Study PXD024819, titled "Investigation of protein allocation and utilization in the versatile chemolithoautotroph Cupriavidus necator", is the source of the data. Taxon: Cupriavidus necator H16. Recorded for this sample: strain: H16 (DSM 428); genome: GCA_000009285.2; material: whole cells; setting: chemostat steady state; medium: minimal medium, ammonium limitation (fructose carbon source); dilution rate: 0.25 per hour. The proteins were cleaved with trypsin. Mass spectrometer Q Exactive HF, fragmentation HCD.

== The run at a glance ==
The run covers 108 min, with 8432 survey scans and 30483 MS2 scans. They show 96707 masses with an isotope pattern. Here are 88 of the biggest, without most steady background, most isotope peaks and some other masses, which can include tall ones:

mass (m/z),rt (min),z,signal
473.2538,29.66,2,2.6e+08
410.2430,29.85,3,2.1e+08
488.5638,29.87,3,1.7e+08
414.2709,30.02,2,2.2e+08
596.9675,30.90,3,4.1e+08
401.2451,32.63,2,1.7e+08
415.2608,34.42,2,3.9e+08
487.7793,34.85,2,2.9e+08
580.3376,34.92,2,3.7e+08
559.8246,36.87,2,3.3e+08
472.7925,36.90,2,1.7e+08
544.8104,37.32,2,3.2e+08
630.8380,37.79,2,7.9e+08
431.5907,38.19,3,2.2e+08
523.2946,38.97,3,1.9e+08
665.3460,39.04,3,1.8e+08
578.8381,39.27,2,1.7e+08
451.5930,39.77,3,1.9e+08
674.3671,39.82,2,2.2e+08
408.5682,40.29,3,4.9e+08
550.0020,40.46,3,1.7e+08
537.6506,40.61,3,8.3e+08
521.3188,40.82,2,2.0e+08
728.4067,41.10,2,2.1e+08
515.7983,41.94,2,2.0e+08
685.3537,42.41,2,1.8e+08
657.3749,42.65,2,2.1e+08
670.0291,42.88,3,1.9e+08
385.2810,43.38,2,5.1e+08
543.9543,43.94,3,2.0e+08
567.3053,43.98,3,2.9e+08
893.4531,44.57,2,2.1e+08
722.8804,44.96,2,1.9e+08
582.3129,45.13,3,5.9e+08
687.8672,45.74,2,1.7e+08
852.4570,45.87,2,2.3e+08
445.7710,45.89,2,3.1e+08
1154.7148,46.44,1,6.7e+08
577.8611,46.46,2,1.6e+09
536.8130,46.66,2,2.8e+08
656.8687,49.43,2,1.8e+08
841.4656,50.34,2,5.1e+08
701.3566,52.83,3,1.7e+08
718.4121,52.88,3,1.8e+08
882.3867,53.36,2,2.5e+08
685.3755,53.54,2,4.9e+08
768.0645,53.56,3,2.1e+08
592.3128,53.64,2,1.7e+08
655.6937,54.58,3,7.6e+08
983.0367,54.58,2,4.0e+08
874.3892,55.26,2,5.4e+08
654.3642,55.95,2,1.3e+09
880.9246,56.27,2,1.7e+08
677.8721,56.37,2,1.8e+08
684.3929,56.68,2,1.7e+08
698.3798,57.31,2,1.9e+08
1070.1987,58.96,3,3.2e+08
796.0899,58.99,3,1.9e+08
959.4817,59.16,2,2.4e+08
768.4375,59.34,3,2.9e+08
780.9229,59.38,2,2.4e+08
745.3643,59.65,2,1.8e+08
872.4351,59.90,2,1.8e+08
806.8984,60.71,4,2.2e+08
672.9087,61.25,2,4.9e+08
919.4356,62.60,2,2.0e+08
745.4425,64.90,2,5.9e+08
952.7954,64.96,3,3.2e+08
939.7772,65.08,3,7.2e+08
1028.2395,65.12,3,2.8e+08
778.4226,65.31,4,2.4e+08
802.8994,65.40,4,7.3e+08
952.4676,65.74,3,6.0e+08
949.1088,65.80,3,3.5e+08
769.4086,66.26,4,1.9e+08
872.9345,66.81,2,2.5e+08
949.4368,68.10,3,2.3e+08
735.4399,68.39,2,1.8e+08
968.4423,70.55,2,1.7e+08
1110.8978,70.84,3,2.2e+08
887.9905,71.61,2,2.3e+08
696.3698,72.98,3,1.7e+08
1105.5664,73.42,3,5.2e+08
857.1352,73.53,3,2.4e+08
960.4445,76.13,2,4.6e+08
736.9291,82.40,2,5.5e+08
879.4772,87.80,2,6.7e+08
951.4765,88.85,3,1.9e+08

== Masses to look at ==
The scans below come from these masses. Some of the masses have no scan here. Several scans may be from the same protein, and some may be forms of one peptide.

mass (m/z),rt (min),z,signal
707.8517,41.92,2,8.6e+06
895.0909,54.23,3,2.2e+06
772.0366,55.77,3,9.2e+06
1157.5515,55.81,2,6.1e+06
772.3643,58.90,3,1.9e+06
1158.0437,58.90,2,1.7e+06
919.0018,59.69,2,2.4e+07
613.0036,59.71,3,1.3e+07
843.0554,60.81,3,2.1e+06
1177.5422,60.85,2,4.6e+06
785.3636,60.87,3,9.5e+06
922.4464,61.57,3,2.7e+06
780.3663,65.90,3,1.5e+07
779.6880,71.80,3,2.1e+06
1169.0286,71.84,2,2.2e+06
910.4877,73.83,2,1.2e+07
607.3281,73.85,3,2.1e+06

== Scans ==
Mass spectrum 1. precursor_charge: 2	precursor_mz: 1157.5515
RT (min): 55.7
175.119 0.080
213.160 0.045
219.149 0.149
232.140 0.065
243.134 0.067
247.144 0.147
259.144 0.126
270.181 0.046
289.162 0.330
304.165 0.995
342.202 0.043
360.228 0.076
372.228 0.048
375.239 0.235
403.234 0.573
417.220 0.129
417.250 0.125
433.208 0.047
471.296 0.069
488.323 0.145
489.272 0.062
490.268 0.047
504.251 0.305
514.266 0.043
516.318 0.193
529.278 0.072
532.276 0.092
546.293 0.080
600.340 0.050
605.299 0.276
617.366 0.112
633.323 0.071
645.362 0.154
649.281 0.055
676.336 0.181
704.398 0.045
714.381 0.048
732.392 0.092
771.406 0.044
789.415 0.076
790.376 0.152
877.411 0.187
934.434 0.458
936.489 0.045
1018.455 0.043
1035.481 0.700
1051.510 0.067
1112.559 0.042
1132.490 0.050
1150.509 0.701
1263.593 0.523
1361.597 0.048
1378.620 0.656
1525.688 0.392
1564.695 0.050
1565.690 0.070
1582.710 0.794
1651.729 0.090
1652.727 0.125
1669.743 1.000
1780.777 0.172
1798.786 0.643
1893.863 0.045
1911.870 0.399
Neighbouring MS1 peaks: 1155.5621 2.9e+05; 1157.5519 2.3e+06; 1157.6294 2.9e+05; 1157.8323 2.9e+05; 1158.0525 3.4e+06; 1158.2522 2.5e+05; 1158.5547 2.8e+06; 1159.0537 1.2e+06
Labelled peaks:
| m/z | ion |
|---|---|
| 1669.743 | y17 |
| 304.165 | b3 |
| 1582.710 | y16 |
| 1150.509 | y12 |
| 1035.481 | y11 |
| 1378.620 | y14 |
| 1798.786 | y18 |
| 403.234 | b4 |
| 1263.593 | y13 |
| 934.434 | y10 |
| 1911.870 | y19 |
| 1525.688 | y15 |
| 289.162 | y3 |
| 504.251 | y5 |
| 605.299 | y6 |
| 375.239 | a4 |
| 516.318 | b5 |
| 877.411 | y9 |
| 676.336 | y7 |
| 1780.777 | y18-H2O |
| 645.362 | b6 |
| 790.376 | y8 |
| 219.149 | internal-VF-CO |
| 247.144 | internal-VF |
| 488.323 | a5 |
| 417.220 | y4 |
| 1652.727 | y17-NH3 |
| 617.366 | a6 |
| 732.392 | b7 |
| 1651.729 | y17-H2O |
| 175.119 | y1 |
| 789.415 | b8 |
| 360.228 | internal-FVL |
| 1565.690 | y16-NH3 |
| 243.134 | internal-LE |
| 1051.510 | b10 |
| 232.140 | y2 |
| 489.272 | internal-FVLE |
| 1564.695 | y16-H2O |
| 1132.490 | y12-H2O |
| 1361.597 | y14-NH3 |
| 714.381 | b7-H2O |
| 433.208 | internal-GFDL |
| 1893.863 | y19-H2O |
| 704.398 | a7 |
| 213.160 | internal-VL |
| 936.489 | b9 |
| 771.406 | b8-H2O |
| 342.202 | internal-VLE |
| 1018.455 | y11-NH3 |
First choice: GVFVLESGFDLDTGSNATSQGGR
Posterior probability: 0.99
Also possible: none
From: Porin (H16_A3402, Q0K6A1)

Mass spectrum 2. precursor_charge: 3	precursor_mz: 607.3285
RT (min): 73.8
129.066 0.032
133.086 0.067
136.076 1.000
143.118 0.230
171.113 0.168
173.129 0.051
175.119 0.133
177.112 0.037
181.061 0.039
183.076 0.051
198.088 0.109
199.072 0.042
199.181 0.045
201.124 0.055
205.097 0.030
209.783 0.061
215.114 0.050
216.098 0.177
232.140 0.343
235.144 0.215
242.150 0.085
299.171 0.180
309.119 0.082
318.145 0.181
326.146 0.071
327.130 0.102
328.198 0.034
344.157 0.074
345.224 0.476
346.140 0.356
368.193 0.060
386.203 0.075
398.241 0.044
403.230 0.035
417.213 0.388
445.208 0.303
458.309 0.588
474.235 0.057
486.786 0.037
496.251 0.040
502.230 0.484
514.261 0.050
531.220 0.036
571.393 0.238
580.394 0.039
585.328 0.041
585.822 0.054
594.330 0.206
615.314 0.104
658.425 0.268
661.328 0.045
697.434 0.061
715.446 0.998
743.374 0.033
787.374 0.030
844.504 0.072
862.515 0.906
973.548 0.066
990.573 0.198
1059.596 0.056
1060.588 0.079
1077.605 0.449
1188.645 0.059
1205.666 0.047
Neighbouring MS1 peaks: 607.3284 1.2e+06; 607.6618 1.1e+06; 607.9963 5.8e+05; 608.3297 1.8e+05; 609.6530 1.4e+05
Labelled peaks:
| m/z | ion |
|---|---|
| 136.076 | Imm-Y |
| 715.446 | y7 |
| 862.515 | y8 |
| 458.309 | y4 |
| 502.230 | b5 |
| 345.224 | y3 |
| 1077.605 | y10 |
| 417.213 | a4 |
| 346.140 | b3 |
| 232.140 | y2 |
| 445.208 | b4 |
| 658.425 | y6 |
| 571.393 | y5 |
| 143.118 | internal-GL-CO |
| 594.330 | y11-H2O^2 |
| 990.573 | y9 |
| 318.145 | a3 |
| 299.171 | internal-GLQ |
| 216.098 | internal-QS |
| 171.113 | internal-GL |
| 175.119 | y1 |
| 198.088 | internal-QS-H2O |
| 615.314 | b6 |
| 242.150 | internal-LQ |
| 1060.588 | y10-NH3 |
| 386.203 | internal-GLQS |
| 344.157 | internal-QSQ |
| 844.504 | y8-H2O |
| 326.146 | internal-QSQ-H2O |
| 973.548 | y9-NH3 |
| 697.434 | y7-H2O |
| 1188.645 | y11-NH3 |
| 474.235 | a5 |
| 1059.596 | y10-H2O |
| 201.124 | internal-SL |
| 173.129 | internal-SL-CO |
| 183.076 | b2 |
| 215.114 | y2-NH3 |
| 1205.666 | y11 |
| 398.241 | internal-VGLQ |
| 486.786 | y9-H2O^2 |
| 328.198 | y3-NH3 |
| 743.374 | b7 |
| 205.097 | internal-FG |
First choice: [Gln->pyro-Glu]-QAYVGLQSQFGSLLLGR
Posterior probability: 0.99
Also possible: none
From: Porin (H16_A3402, Q0K6A1)

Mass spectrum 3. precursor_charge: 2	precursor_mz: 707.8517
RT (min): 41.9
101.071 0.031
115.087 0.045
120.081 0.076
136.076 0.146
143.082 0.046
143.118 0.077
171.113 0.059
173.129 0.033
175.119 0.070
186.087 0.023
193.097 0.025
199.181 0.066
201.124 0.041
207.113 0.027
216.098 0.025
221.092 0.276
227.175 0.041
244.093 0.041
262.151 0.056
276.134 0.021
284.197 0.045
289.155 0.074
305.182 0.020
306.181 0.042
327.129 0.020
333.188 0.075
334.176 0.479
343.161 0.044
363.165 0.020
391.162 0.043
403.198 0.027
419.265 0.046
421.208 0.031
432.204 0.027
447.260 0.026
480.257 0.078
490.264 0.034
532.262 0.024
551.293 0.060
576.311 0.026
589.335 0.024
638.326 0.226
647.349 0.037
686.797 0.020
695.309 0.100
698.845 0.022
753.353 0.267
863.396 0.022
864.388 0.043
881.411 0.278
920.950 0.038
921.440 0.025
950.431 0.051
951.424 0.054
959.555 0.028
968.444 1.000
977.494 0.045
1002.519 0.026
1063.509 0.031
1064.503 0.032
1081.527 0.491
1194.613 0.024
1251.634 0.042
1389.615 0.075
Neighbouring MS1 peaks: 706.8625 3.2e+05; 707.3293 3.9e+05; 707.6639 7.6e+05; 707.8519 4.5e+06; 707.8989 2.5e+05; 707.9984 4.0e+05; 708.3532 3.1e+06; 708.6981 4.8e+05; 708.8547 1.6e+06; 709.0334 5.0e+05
Labelled peaks:
| m/z | ion |
|---|---|
| 968.444 | y9 |
| 1081.527 | y10 |
| 334.176 | b3 |
| 881.411 | y8 |
| 221.092 | b2 |
| 753.353 | y7 |
| 638.326 | y6 |
| 136.076 | Imm-Y |
| 480.257 | y4 |
| 143.118 | internal-GI-CO |
| 120.081 | Imm-F |
| 333.188 | y3 |
| 175.119 | y1 |
| 199.181 | internal-IL-CO |
| 551.293 | y5 |
| 171.113 | internal-GI |
| 262.151 | y2 |
| 951.424 | y9-NH3 |
| 950.431 | y9-H2O |
| 419.265 | a4 |
| 284.197 | internal-GIL |
| 864.388 | y8-NH3 |
| 306.181 | a3 |
| 1251.634 | y12 |
| 244.093 | internal-QD |
| 227.175 | internal-IL |
| 201.124 | internal-LS |
| 173.129 | internal-LS-CO |
| 1064.503 | b10-H2O |
| 1063.509 | y10-H2O |
| 101.071 | Imm-Q |
| 432.204 | y8-H2O^2 |
| 447.260 | b4 |
| 193.097 | a2 |
| 216.098 | internal-SQ |
| 1194.613 | y11 |
| 532.262 | y10-H2O^2 |
| 698.845 | prec-H2O^2 |
| 863.396 | y8-H2O |
First choice: YGILSQDSAFASR
Posterior probability: 0.99
Also possible: none
From: Porin (H16_A3402, Q0K6A1)

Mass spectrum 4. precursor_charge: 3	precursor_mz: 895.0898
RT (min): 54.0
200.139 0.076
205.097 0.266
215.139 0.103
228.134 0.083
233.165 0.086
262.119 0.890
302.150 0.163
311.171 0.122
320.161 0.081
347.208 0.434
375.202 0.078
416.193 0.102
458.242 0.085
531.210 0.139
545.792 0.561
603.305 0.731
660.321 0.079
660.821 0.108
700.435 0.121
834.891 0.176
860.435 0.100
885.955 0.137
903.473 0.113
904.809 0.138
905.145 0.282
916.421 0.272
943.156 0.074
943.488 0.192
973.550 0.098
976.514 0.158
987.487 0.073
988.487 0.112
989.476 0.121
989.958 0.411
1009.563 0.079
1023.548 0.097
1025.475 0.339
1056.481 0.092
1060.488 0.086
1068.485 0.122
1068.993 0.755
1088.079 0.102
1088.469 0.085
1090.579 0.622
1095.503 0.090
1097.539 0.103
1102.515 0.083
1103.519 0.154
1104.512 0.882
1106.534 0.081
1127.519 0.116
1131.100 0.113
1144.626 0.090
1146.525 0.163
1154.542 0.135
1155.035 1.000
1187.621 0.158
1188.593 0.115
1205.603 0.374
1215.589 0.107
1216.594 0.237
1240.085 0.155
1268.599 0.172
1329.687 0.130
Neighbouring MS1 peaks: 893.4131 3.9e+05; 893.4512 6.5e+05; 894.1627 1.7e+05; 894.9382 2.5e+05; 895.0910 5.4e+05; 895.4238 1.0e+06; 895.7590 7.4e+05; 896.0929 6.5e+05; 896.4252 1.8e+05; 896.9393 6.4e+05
Labelled peaks:
| m/z | ion |
|---|---|
| 1155.035 | y21^2 |
| 262.119 | b3 |
| 1104.512 | y20^2 |
| 1068.993 | y19^2 |
| 603.305 | y11^2 |
| 1090.579 | y10 |
| 545.792 | y10^2 |
| 347.208 | a4 |
| 989.958 | y17^2 |
| 1205.603 | y11 |
| 1025.475 | y18^2 |
| 916.421 | y16^2 |
| 205.097 | b2 |
| 834.891 | y15^2 |
| 1268.599 | y24^2 |
| 1146.525 | y21-NH3^2 |
| 1240.085 | y23^2 |
| 660.821 | y12^2 |
| 215.139 | internal-LT |
| 1095.503 | y20-H2O^2 |
| 1060.488 | y19-NH3^2 |
| 458.242 | b5-H2O |
| 1102.515 | b11 |
| 228.134 | internal-GGL |
| 375.202 | b4 |
First choice: FGGLTASAFYSFNN[Deamidated]N[Deamidated]GQEVAGAFRR
Posterior probability: 0.95
Also possible: none
From: Porin (H16_A3402, Q0K6A1)

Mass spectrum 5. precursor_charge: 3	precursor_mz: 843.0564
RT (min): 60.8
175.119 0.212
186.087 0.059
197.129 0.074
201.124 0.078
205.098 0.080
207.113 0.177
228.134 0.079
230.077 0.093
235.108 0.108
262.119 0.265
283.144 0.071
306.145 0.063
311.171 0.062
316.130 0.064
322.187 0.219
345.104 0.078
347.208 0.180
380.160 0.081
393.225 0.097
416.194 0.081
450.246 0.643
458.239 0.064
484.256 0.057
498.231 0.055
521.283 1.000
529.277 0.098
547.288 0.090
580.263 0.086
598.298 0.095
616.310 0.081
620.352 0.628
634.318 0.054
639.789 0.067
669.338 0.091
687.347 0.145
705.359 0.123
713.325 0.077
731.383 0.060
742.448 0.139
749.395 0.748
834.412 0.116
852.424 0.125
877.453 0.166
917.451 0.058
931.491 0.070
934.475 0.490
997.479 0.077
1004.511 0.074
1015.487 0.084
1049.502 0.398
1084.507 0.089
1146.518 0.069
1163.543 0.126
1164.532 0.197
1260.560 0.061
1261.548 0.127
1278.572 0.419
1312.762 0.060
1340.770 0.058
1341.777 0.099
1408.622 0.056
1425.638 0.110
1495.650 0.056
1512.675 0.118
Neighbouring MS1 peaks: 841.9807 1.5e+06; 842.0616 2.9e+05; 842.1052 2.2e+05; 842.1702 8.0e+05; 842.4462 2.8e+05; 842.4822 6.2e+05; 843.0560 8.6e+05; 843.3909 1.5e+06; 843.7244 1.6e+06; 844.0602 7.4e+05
Compared with scan 4, the neutral mass is about 156.10 Da lighter. The peaks in common include scan 4's b2 and b3. Shifted by that mass: scan 4's y10 to 934.475 (y9 here), y11 to 1049.502 (y10 here).
Labelled peaks:
| m/z | ion |
|---|---|
| 521.283 | y5 |
| 749.395 | y7 |
| 450.246 | y4 |
| 620.352 | y6 |
| 934.475 | y9 |
| 1278.572 | y12 |
| 1049.502 | y10 |
| 262.119 | b3 |
| 322.187 | y2 |
| 175.119 | y1 |
| 1164.532 | y11 |
| 207.113 | internal-SF-CO |
| 877.453 | y8 |
| 687.347 | b8-H2O |
| 1261.548 | y12-NH3 |
| 852.424 | b9 |
| 705.359 | b8 |
| 1512.675 | y14 |
| 834.412 | b9-H2O |
| 1425.638 | y13 |
| 235.108 | internal-SF |
| 529.277 | b6-H2O |
| 393.225 | y3 |
| 230.077 | internal-NN[Deamidated] |
| 547.288 | b6 |
| 1084.507 | b11-H2O |
| 1015.487 | b10 |
| 616.310 | b7-H2O |
| 205.098 | b2 |
| 228.134 | internal-GGL |
| 345.104 | internal-NN[Deamidated]N[Deamidated] |
| 997.479 | b10-H2O |
| 713.325 | y13^2 |
| 1146.518 | y11-H2O |
| 639.789 | y12^2 |
| 458.239 | b5-H2O |
| 306.145 | internal-SAF |
| 1260.560 | y12-H2O |
| 731.383 | y7-H2O |
| 186.087 | internal-GQ |
| 917.451 | y9-NH3 |
| 1495.650 | y14-NH3 |
| 1408.622 | y13-NH3 |
| 634.318 | b7 |
First choice: FGGLTASAFYSFNN[Deamidated]N[Deamidated]GQEVAGAFR
Posterior probability: 0.50
Also possible: FGGLTASAFYSFN[Deamidated]NN[Deamidated]GQEVAGAFR 0.45
From: Porin (H16_A3402, Q0K6A1)

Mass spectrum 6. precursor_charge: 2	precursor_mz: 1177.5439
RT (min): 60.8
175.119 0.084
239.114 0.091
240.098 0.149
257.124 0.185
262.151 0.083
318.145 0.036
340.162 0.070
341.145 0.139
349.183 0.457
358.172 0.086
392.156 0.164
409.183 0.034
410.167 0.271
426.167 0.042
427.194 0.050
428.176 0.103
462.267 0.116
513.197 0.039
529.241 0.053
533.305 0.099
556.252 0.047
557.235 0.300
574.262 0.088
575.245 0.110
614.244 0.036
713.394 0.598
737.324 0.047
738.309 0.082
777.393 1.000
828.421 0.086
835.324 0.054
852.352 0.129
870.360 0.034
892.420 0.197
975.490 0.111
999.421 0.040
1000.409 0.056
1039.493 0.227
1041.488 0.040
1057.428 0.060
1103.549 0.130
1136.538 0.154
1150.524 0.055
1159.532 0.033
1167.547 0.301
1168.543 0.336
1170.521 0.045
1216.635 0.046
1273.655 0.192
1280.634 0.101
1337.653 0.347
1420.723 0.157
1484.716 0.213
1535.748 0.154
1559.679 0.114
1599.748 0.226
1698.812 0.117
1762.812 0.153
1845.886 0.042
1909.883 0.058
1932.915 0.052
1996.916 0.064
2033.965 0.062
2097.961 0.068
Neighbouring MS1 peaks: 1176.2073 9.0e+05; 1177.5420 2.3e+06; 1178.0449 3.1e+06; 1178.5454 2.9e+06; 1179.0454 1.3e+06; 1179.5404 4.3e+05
Labelled peaks:
| m/z | ion |
|---|---|
| 777.393 | y7 |
| 713.394 | y7-CH4SO |
| 349.183 | y3 |
| 1337.653 | y12 |
| 1168.543 | prec-H2O^2 |
| 1167.547 | y10 |
| 1039.493 | y9 |
| 1599.748 | y14 |
| 1484.716 | y13 |
| 892.420 | y8 |
| 1273.655 | y12-CH4SO |
| 257.124 | b2 |
| 1420.723 | y13-CH4SO |
| 1535.748 | y14-CH4SO |
| 1762.812 | y15 |
| 240.098 | b2-NH3 |
| 341.145 | b3-NH3 |
| 1103.549 | y10-CH4SO |
| 852.352 | b7-H2O |
| 1698.812 | y15-CH4SO |
| 462.267 | y4 |
| 1559.679 | b13-H2O |
| 975.490 | y9-CH4SO |
| 575.245 | b5-NH3 |
| 428.176 | b4-NH3 |
| 1280.634 | y11 |
| 533.305 | y5 |
| 239.114 | b2-H2O |
| 574.262 | b5-H2O |
| 828.421 | y8-CH4SO |
| 358.172 | b3 |
| 175.119 | y1 |
| 262.151 | y2 |
| 738.309 | b6-NH3 |
| 340.162 | b3-H2O |
| 2097.961 | y18 |
| 1996.916 | y17 |
| 2033.965 | y18-CH4SO |
| 1057.428 | b9-NH3 |
| 1909.883 | y16 |
| 1000.409 | b8-NH3 |
| 1150.524 | y10-NH3 |
| 1932.915 | y17-CH4SO |
| 427.194 | b4-H2O |
| 737.324 | b6-H2O |
| 1216.635 | y11-CH4SO |
| 1170.521 | b10-NH3 |
| 426.167 | internal-FYD |
| 1845.886 | y16-CH4SO |
| 999.421 | b8-H2O |
| 513.197 | internal-SFYD |
| 870.360 | b7 |
First choice: QQTSFYDFGLQFDPM[Oxidation]AISSR
Posterior probability: 0.99
Also possible: none
From: Porin (H16_A3402, Q0K6A1)

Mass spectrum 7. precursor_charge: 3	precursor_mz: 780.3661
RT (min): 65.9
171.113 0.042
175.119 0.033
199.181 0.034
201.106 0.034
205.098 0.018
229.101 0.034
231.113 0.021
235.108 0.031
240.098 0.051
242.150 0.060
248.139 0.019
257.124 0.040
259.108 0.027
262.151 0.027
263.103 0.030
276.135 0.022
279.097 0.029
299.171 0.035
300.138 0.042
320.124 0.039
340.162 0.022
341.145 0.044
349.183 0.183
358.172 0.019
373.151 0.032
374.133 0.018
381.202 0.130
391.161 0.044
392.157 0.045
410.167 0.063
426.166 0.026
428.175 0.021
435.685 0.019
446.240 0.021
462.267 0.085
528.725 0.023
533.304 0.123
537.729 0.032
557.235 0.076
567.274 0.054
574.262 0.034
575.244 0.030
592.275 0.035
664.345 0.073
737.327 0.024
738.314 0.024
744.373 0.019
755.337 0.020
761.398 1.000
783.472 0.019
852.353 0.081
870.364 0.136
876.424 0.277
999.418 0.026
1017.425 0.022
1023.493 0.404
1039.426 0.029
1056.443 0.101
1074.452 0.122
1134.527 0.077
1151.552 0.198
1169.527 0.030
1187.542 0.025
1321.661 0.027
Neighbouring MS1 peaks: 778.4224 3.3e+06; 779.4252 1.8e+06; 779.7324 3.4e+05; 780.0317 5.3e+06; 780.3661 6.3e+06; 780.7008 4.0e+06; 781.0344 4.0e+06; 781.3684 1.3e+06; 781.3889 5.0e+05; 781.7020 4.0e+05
Labelled peaks:
| m/z | ion |
|---|---|
| 761.398 | y7 |
| 1023.493 | y9 |
| 876.424 | y8 |
| 1151.552 | y10 |
| 349.183 | y3 |
| 870.364 | b7 |
| 381.202 | y7^2 |
| 533.304 | y5 |
| 1074.452 | b9 |
| 1056.443 | b9-H2O |
| 462.267 | y4 |
| 852.353 | b7-H2O |
| 1134.527 | y10-NH3 |
| 664.345 | y6 |
| 242.150 | internal-LQ |
| 567.274 | y10-H2O^2 |
| 240.098 | b2-NH3 |
| 391.161 | internal-QFD |
| 341.145 | b3-NH3 |
| 171.113 | internal-GL |
| 300.138 | internal-PMA |
| 257.124 | b2 |
| 320.124 | internal-DFG |
| 299.171 | internal-GLQ |
| 592.275 | b5 |
| 229.101 | internal-PM |
| 574.262 | b5-H2O |
| 201.106 | internal-PM-CO |
| 175.119 | y1 |
| 235.108 | internal-SF |
| 1169.527 | b10-H2O |
| 263.103 | internal-DF |
| 575.244 | b5-NH3 |
| 279.097 | internal-YD |
| 1321.661 | y12 |
| 262.151 | y2 |
| 426.166 | internal-FYD |
| 999.418 | b8-H2O |
| 1187.542 | b10 |
| 737.327 | b6-H2O |
| 738.314 | b6-NH3 |
| 276.135 | internal-QF |
| 1017.425 | b8 |
| 340.162 | b3-H2O |
| 446.240 | internal-FGLQ |
| 428.175 | b4-NH3 |
| 755.337 | b6 |
| 248.139 | internal-QF-CO |
| 744.373 | y7-NH3 |
| 358.172 | b3 |
| 205.098 | internal-FG |
First choice: QQTSFYDFGLQFDPMAISSR via the M+1 peak
Posterior probability: 0.99
Also possible: none
From: Porin (H16_A3402, Q0K6A1)

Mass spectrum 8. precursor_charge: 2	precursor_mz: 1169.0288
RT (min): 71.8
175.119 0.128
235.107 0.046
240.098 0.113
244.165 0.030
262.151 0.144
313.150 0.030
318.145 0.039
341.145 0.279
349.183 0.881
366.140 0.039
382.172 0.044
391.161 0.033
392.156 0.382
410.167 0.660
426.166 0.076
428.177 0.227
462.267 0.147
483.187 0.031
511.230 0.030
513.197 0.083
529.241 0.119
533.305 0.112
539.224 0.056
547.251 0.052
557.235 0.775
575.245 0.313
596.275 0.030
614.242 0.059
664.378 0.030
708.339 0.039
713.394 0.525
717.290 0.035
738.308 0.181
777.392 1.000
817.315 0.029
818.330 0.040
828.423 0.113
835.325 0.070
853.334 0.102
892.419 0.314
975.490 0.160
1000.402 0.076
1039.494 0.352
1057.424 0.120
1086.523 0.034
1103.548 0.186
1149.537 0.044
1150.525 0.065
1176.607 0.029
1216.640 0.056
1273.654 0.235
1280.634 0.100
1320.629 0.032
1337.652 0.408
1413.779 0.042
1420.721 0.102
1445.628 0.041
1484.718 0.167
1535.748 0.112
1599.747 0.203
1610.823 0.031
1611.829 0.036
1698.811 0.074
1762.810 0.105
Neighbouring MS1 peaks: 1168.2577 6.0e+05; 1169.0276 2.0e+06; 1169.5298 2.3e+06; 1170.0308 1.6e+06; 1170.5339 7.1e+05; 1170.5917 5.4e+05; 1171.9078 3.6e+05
Against scan 6, this peptide measures about 17.03 Da lighter. Recurring here: that scan's y7, y8, y9, y11, y12, y13, y14 and y15. Moved by the same mass: that scan's b2 to 240.098, b3 to 341.145, b7 to 853.334.
Labelled peaks:
| m/z | ion |
|---|---|
| 777.392 | y7 |
| 349.183 | y3 |
| 557.235 | b5-H2O |
| 410.167 | b4-H2O |
| 713.394 | y7-CH4SO |
| 1337.652 | y12 |
| 1039.494 | y9 |
| 892.419 | y8 |
| 575.245 | b5 |
| 341.145 | b3 |
| 1273.654 | y12-CH4SO |
| 428.177 | b4 |
| 1599.747 | y14 |
| 1103.548 | y10-CH4SO |
| 738.308 | b6 |
| 1484.718 | y13 |
| 975.490 | y9-CH4SO |
| 462.267 | y4 |
| 262.151 | y2 |
| 175.119 | y1 |
| 1057.424 | b9 |
| 240.098 | b2 |
| 828.423 | y8-CH4SO |
| 1535.748 | y14-CH4SO |
| 533.305 | y5 |
| 1762.810 | y15 |
| 1420.721 | y13-CH4SO |
| 853.334 | b7 |
| 1280.634 | y11 |
| 513.197 | internal-SFYD |
| 1000.402 | b8 |
| 426.166 | internal-FYD |
| 1698.811 | y15-CH4SO |
| 835.325 | b7-H2O |
| 1150.525 | y10-NH3 |
| 547.251 | a5 |
| 235.107 | internal-SF |
| 1149.537 | y10-H2O |
| 1445.628 | b12 |
| 391.161 | internal-QFD |
| 1320.629 | y12-NH3 |
| 483.187 | internal-YDFG |
| 313.150 | a3 |
First choice: [Gln->pyro-Glu]-QQTSFYDFGLQFDPM[Oxidation]AISSR
Posterior probability: 0.99
Also possible: none
From: Porin (H16_A3402, Q0K6A1)

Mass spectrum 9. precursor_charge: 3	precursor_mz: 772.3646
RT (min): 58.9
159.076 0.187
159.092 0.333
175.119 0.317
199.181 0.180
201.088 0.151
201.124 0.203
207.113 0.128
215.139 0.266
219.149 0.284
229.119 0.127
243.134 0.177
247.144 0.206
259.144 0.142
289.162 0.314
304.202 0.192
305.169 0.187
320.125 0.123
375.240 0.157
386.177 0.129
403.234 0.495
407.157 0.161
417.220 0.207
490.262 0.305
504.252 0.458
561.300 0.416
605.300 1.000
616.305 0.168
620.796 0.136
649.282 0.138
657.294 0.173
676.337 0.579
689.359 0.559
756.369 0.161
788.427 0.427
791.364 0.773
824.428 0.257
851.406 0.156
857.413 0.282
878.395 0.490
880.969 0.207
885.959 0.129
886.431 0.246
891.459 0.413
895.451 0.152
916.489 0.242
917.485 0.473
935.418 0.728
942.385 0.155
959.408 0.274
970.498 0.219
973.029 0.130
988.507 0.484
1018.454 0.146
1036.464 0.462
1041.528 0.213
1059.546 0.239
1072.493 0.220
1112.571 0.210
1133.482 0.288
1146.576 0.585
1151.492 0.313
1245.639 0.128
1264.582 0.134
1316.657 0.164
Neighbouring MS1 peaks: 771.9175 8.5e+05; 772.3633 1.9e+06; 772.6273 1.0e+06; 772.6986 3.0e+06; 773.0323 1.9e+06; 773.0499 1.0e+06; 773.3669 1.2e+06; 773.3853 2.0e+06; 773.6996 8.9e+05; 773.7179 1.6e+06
Relative to scan 1, this peptide measures about 0.98 Da heavier. The peaks in common include scan 1's b4, y1, y3, y4, y5, y6 and y7. Shifted by that mass: scan 1's y8 to 791.364, y9 to 878.395, y10 to 935.418, y11 to 1036.464, y12 to 1151.492.
Labelled peaks:
| m/z | ion |
|---|---|
| 605.300 | y6 |
| 791.364 | y8 |
| 935.418 | y10 |
| 1146.576 | b11-H2O |
| 676.337 | y7 |
| 403.234 | b4 |
| 878.395 | y9 |
| 1036.464 | y11 |
| 504.252 | y5 |
| 175.119 | y1 |
| 289.162 | y3 |
| 1151.492 | y12 |
| 1133.482 | y12-H2O |
| 219.149 | internal-VF-CO |
| 215.139 | internal-LE-CO |
| 417.220 | y4 |
| 247.144 | internal-VF |
| 201.124 | internal-DL-CO |
| 159.076 | internal-TG |
| 243.134 | internal-LE |
| 407.157 | internal-SGFD |
| 375.240 | a4 |
| 1018.454 | y11-H2O |
| 1264.582 | y13 |
| 229.119 | internal-DL |
| 320.125 | internal-GFD |
First choice: GVFVLESGFDLDTGSN[Deamidated]ATSQGGR
Posterior probability: 0.99
Also possible: none
From: Porin (H16_A3402, Q0K6A1)

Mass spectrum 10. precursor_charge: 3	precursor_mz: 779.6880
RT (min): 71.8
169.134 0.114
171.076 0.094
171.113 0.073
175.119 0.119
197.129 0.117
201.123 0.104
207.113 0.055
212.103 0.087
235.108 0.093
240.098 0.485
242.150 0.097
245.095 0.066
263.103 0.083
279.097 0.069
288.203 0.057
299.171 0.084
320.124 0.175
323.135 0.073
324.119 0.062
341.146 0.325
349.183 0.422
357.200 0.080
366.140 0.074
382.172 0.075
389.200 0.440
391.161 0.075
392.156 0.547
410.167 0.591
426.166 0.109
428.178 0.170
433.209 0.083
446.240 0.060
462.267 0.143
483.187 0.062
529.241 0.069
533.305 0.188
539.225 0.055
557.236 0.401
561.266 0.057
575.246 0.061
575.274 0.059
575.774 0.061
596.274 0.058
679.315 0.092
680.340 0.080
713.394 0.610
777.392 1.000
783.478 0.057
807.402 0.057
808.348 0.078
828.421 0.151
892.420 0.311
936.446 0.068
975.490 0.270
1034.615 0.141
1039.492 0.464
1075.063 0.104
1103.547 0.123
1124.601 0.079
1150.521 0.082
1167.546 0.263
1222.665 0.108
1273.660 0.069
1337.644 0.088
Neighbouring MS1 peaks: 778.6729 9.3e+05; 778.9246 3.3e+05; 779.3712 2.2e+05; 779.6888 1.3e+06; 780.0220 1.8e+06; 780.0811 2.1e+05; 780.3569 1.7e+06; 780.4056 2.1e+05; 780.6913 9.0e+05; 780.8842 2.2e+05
The same neutral mass as scan 8, in a different charge state and at about the same time. Shared peaks include that scan's y1, y3, y4, y5, y7, y8, y9 and y12.
Labelled peaks:
| m/z | ion |
|---|---|
| 777.392 | y7 |
| 713.394 | y7-CH4SO |
| 410.167 | b4-H2O |
| 240.098 | b2 |
| 1039.492 | y9 |
| 389.200 | y7^2 |
| 349.183 | y3 |
| 557.236 | b5-H2O |
| 341.146 | b3 |
| 892.420 | y8 |
| 975.490 | y9-CH4SO |
| 1167.546 | y10 |
| 533.305 | y5 |
| 320.124 | internal-DFG |
| 428.178 | b4 |
| 828.421 | y8-CH4SO |
| 462.267 | y4 |
| 1103.547 | y10-CH4SO |
| 175.119 | y1 |
| 426.166 | internal-FYD |
| 201.123 | internal-IS |
| 242.150 | internal-LQ |
| 235.108 | internal-SF |
| 1337.644 | y12 |
| 212.103 | a2 |
| 299.171 | internal-GLQ |
| 263.103 | internal-DF |
| 433.209 | internal-DFGL |
| 1150.521 | y10-NH3 |
| 680.340 | y6 |
| 357.200 | y7-CH4SO^2 |
| 391.161 | internal-QFD |
| 171.113 | internal-GL |
| 323.135 | b3-H2O |
| 279.097 | internal-YD |
| 1273.660 | y12-CH4SO |
| 245.095 | internal-PM[Oxidation] |
| 483.187 | internal-YDFG |
| 324.119 | b3-NH3 |
| 575.246 | b5 |
| 575.774 | y10-H2O^2 iso1 |
| 446.240 | internal-FGLQ |
| 575.274 | y10-H2O^2 |
| 207.113 | internal-SF-CO |
First choice: [Gln->pyro-Glu]-QQTSFYDFGLQFDPM[Oxidation]AISSR
Posterior probability: 0.99
Also possible: none
From: Porin (H16_A3402, Q0K6A1)

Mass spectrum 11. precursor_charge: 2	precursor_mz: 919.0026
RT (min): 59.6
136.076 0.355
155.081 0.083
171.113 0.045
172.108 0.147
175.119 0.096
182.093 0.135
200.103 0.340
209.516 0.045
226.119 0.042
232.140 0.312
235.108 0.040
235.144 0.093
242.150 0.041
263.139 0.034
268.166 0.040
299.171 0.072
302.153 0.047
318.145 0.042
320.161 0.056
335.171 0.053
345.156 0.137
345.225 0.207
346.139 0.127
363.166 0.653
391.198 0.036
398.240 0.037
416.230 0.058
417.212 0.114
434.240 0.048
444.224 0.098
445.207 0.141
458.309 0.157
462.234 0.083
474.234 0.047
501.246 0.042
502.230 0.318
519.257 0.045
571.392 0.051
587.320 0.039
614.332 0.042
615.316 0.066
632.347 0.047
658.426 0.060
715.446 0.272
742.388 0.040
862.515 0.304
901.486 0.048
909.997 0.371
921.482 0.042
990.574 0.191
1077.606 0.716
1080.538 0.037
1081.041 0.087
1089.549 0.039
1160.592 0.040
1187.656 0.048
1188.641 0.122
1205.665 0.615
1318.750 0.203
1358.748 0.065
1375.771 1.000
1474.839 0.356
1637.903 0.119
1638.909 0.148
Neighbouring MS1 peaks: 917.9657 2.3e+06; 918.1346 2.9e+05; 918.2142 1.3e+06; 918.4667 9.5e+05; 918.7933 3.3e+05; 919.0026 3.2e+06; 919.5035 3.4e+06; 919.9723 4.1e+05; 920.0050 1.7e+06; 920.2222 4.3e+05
Compared with scan 2, the neutral mass is about 17.03 Da heavier. Recurring here: that scan's y4, y5, y6, y7, y8, y9, y10 and y11. Shifted by that mass: that scan's b2 to 200.103, b3 to 363.166, b4 to 462.234, b5 to 519.257.
Labelled peaks:
| m/z | ion |
|---|---|
| 1375.771 | y13 |
| 1077.606 | y10 |
| 363.166 | b3 |
| 1205.665 | y11 |
| 909.997 | prec-H2O^2 |
| 1474.839 | y14 |
| 136.076 | Imm-Y |
| 200.103 | b2 |
| 502.230 | b5-NH3 |
| 232.140 | y2 |
| 862.515 | y8 |
| 715.446 | y7 |
| 345.225 | y3 |
| 1318.750 | y12 |
| 990.574 | y9 |
| 458.309 | y4 |
| 1638.909 | y15 iso1 |
| 172.108 | a2 |
| 445.207 | b4-NH3 |
| 345.156 | b3-H2O |
| 182.093 | b2-H2O |
| 346.139 | b3-NH3 |
| 1188.641 | y11-NH3 |
| 1637.903 | y15 |
| 444.224 | b4-H2O |
| 175.119 | y1 |
| 235.144 | internal-YV-CO |
| 462.234 | b4 |
| 299.171 | internal-GLQ |
| 615.316 | b6-NH3 |
| 1358.748 | y13-NH3 |
| 658.426 | y6 |
| 320.161 | internal-YVG |
| 335.171 | a3 |
| 571.392 | y5 |
| 434.240 | a4 |
| 1187.656 | y11-H2O |
| 171.113 | internal-GL |
| 519.257 | b5 |
| 501.246 | b5-H2O |
| 614.332 | b6-H2O |
| 242.150 | internal-LQ |
| 235.108 | internal-AY |
| 742.388 | b7-H2O |
| 398.240 | internal-VGLQ |
| 391.198 | internal-AYVG |
| 263.139 | internal-YV |
First choice: QAYVGLQSQFGSLLLGR
Posterior probability: 0.99
Also possible: none
From: Porin (H16_A3402, Q0K6A1)

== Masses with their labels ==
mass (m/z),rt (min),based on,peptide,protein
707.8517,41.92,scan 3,YGILSQDSAFASR,Porin (Q0K6A1)
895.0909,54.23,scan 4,FGGLTASAFYSFNN[Deamidated]N[Deamidated]GQEVAGAFRR,Porin (Q0K6A1)
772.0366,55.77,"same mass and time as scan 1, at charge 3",GVFVLESGFDLDTGSNATSQGGR,Porin (Q0K6A1)
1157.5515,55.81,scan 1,GVFVLESGFDLDTGSNATSQGGR,Porin (Q0K6A1)
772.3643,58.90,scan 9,GVFVLESGFDLDTGSN[Deamidated]ATSQGGR,Porin (Q0K6A1)
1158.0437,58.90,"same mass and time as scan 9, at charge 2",GVFVLESGFDLDTGSN[Deamidated]ATSQGGR,Porin (Q0K6A1)
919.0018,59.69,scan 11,QAYVGLQSQFGSLLLGR,Porin (Q0K6A1)
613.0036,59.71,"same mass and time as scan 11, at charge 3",QAYVGLQSQFGSLLLGR,Porin (Q0K6A1)
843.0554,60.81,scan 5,FGGLTASAFYSFNN[Deamidated]N[Deamidated]GQEVAGAFR (site uncertain),Porin (Q0K6A1)
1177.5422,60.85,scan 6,QQTSFYDFGLQFDPM[Oxidation]AISSR,Porin (Q0K6A1)
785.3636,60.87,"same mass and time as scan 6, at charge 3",QQTSFYDFGLQFDPM[Oxidation]AISSR,Porin (Q0K6A1)
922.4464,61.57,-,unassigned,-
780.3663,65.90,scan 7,QQTSFYDFGLQFDPMAISSR via the M+1 peak,Porin (Q0K6A1)
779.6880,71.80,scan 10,[Gln->pyro-Glu]-QQTSFYDFGLQFDPM[Oxidation]AISSR,Porin (Q0K6A1)
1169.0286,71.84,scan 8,[Gln->pyro-Glu]-QQTSFYDFGLQFDPM[Oxidation]AISSR,Porin (Q0K6A1)
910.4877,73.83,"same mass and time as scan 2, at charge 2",[Gln->pyro-Glu]-QAYVGLQSQFGSLLLGR,Porin (Q0K6A1)
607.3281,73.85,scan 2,[Gln->pyro-Glu]-QAYVGLQSQFGSLLLGR,Porin (Q0K6A1)

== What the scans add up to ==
- Scans 1, 2, 3, 4, 5, 6, 7, 8, 9, 10 and 11: 6 peptides of Porin (H16_A3402, Q0K6A1). These scans cover residues 95-117, 122-171 and 182-206 of its 390 residues.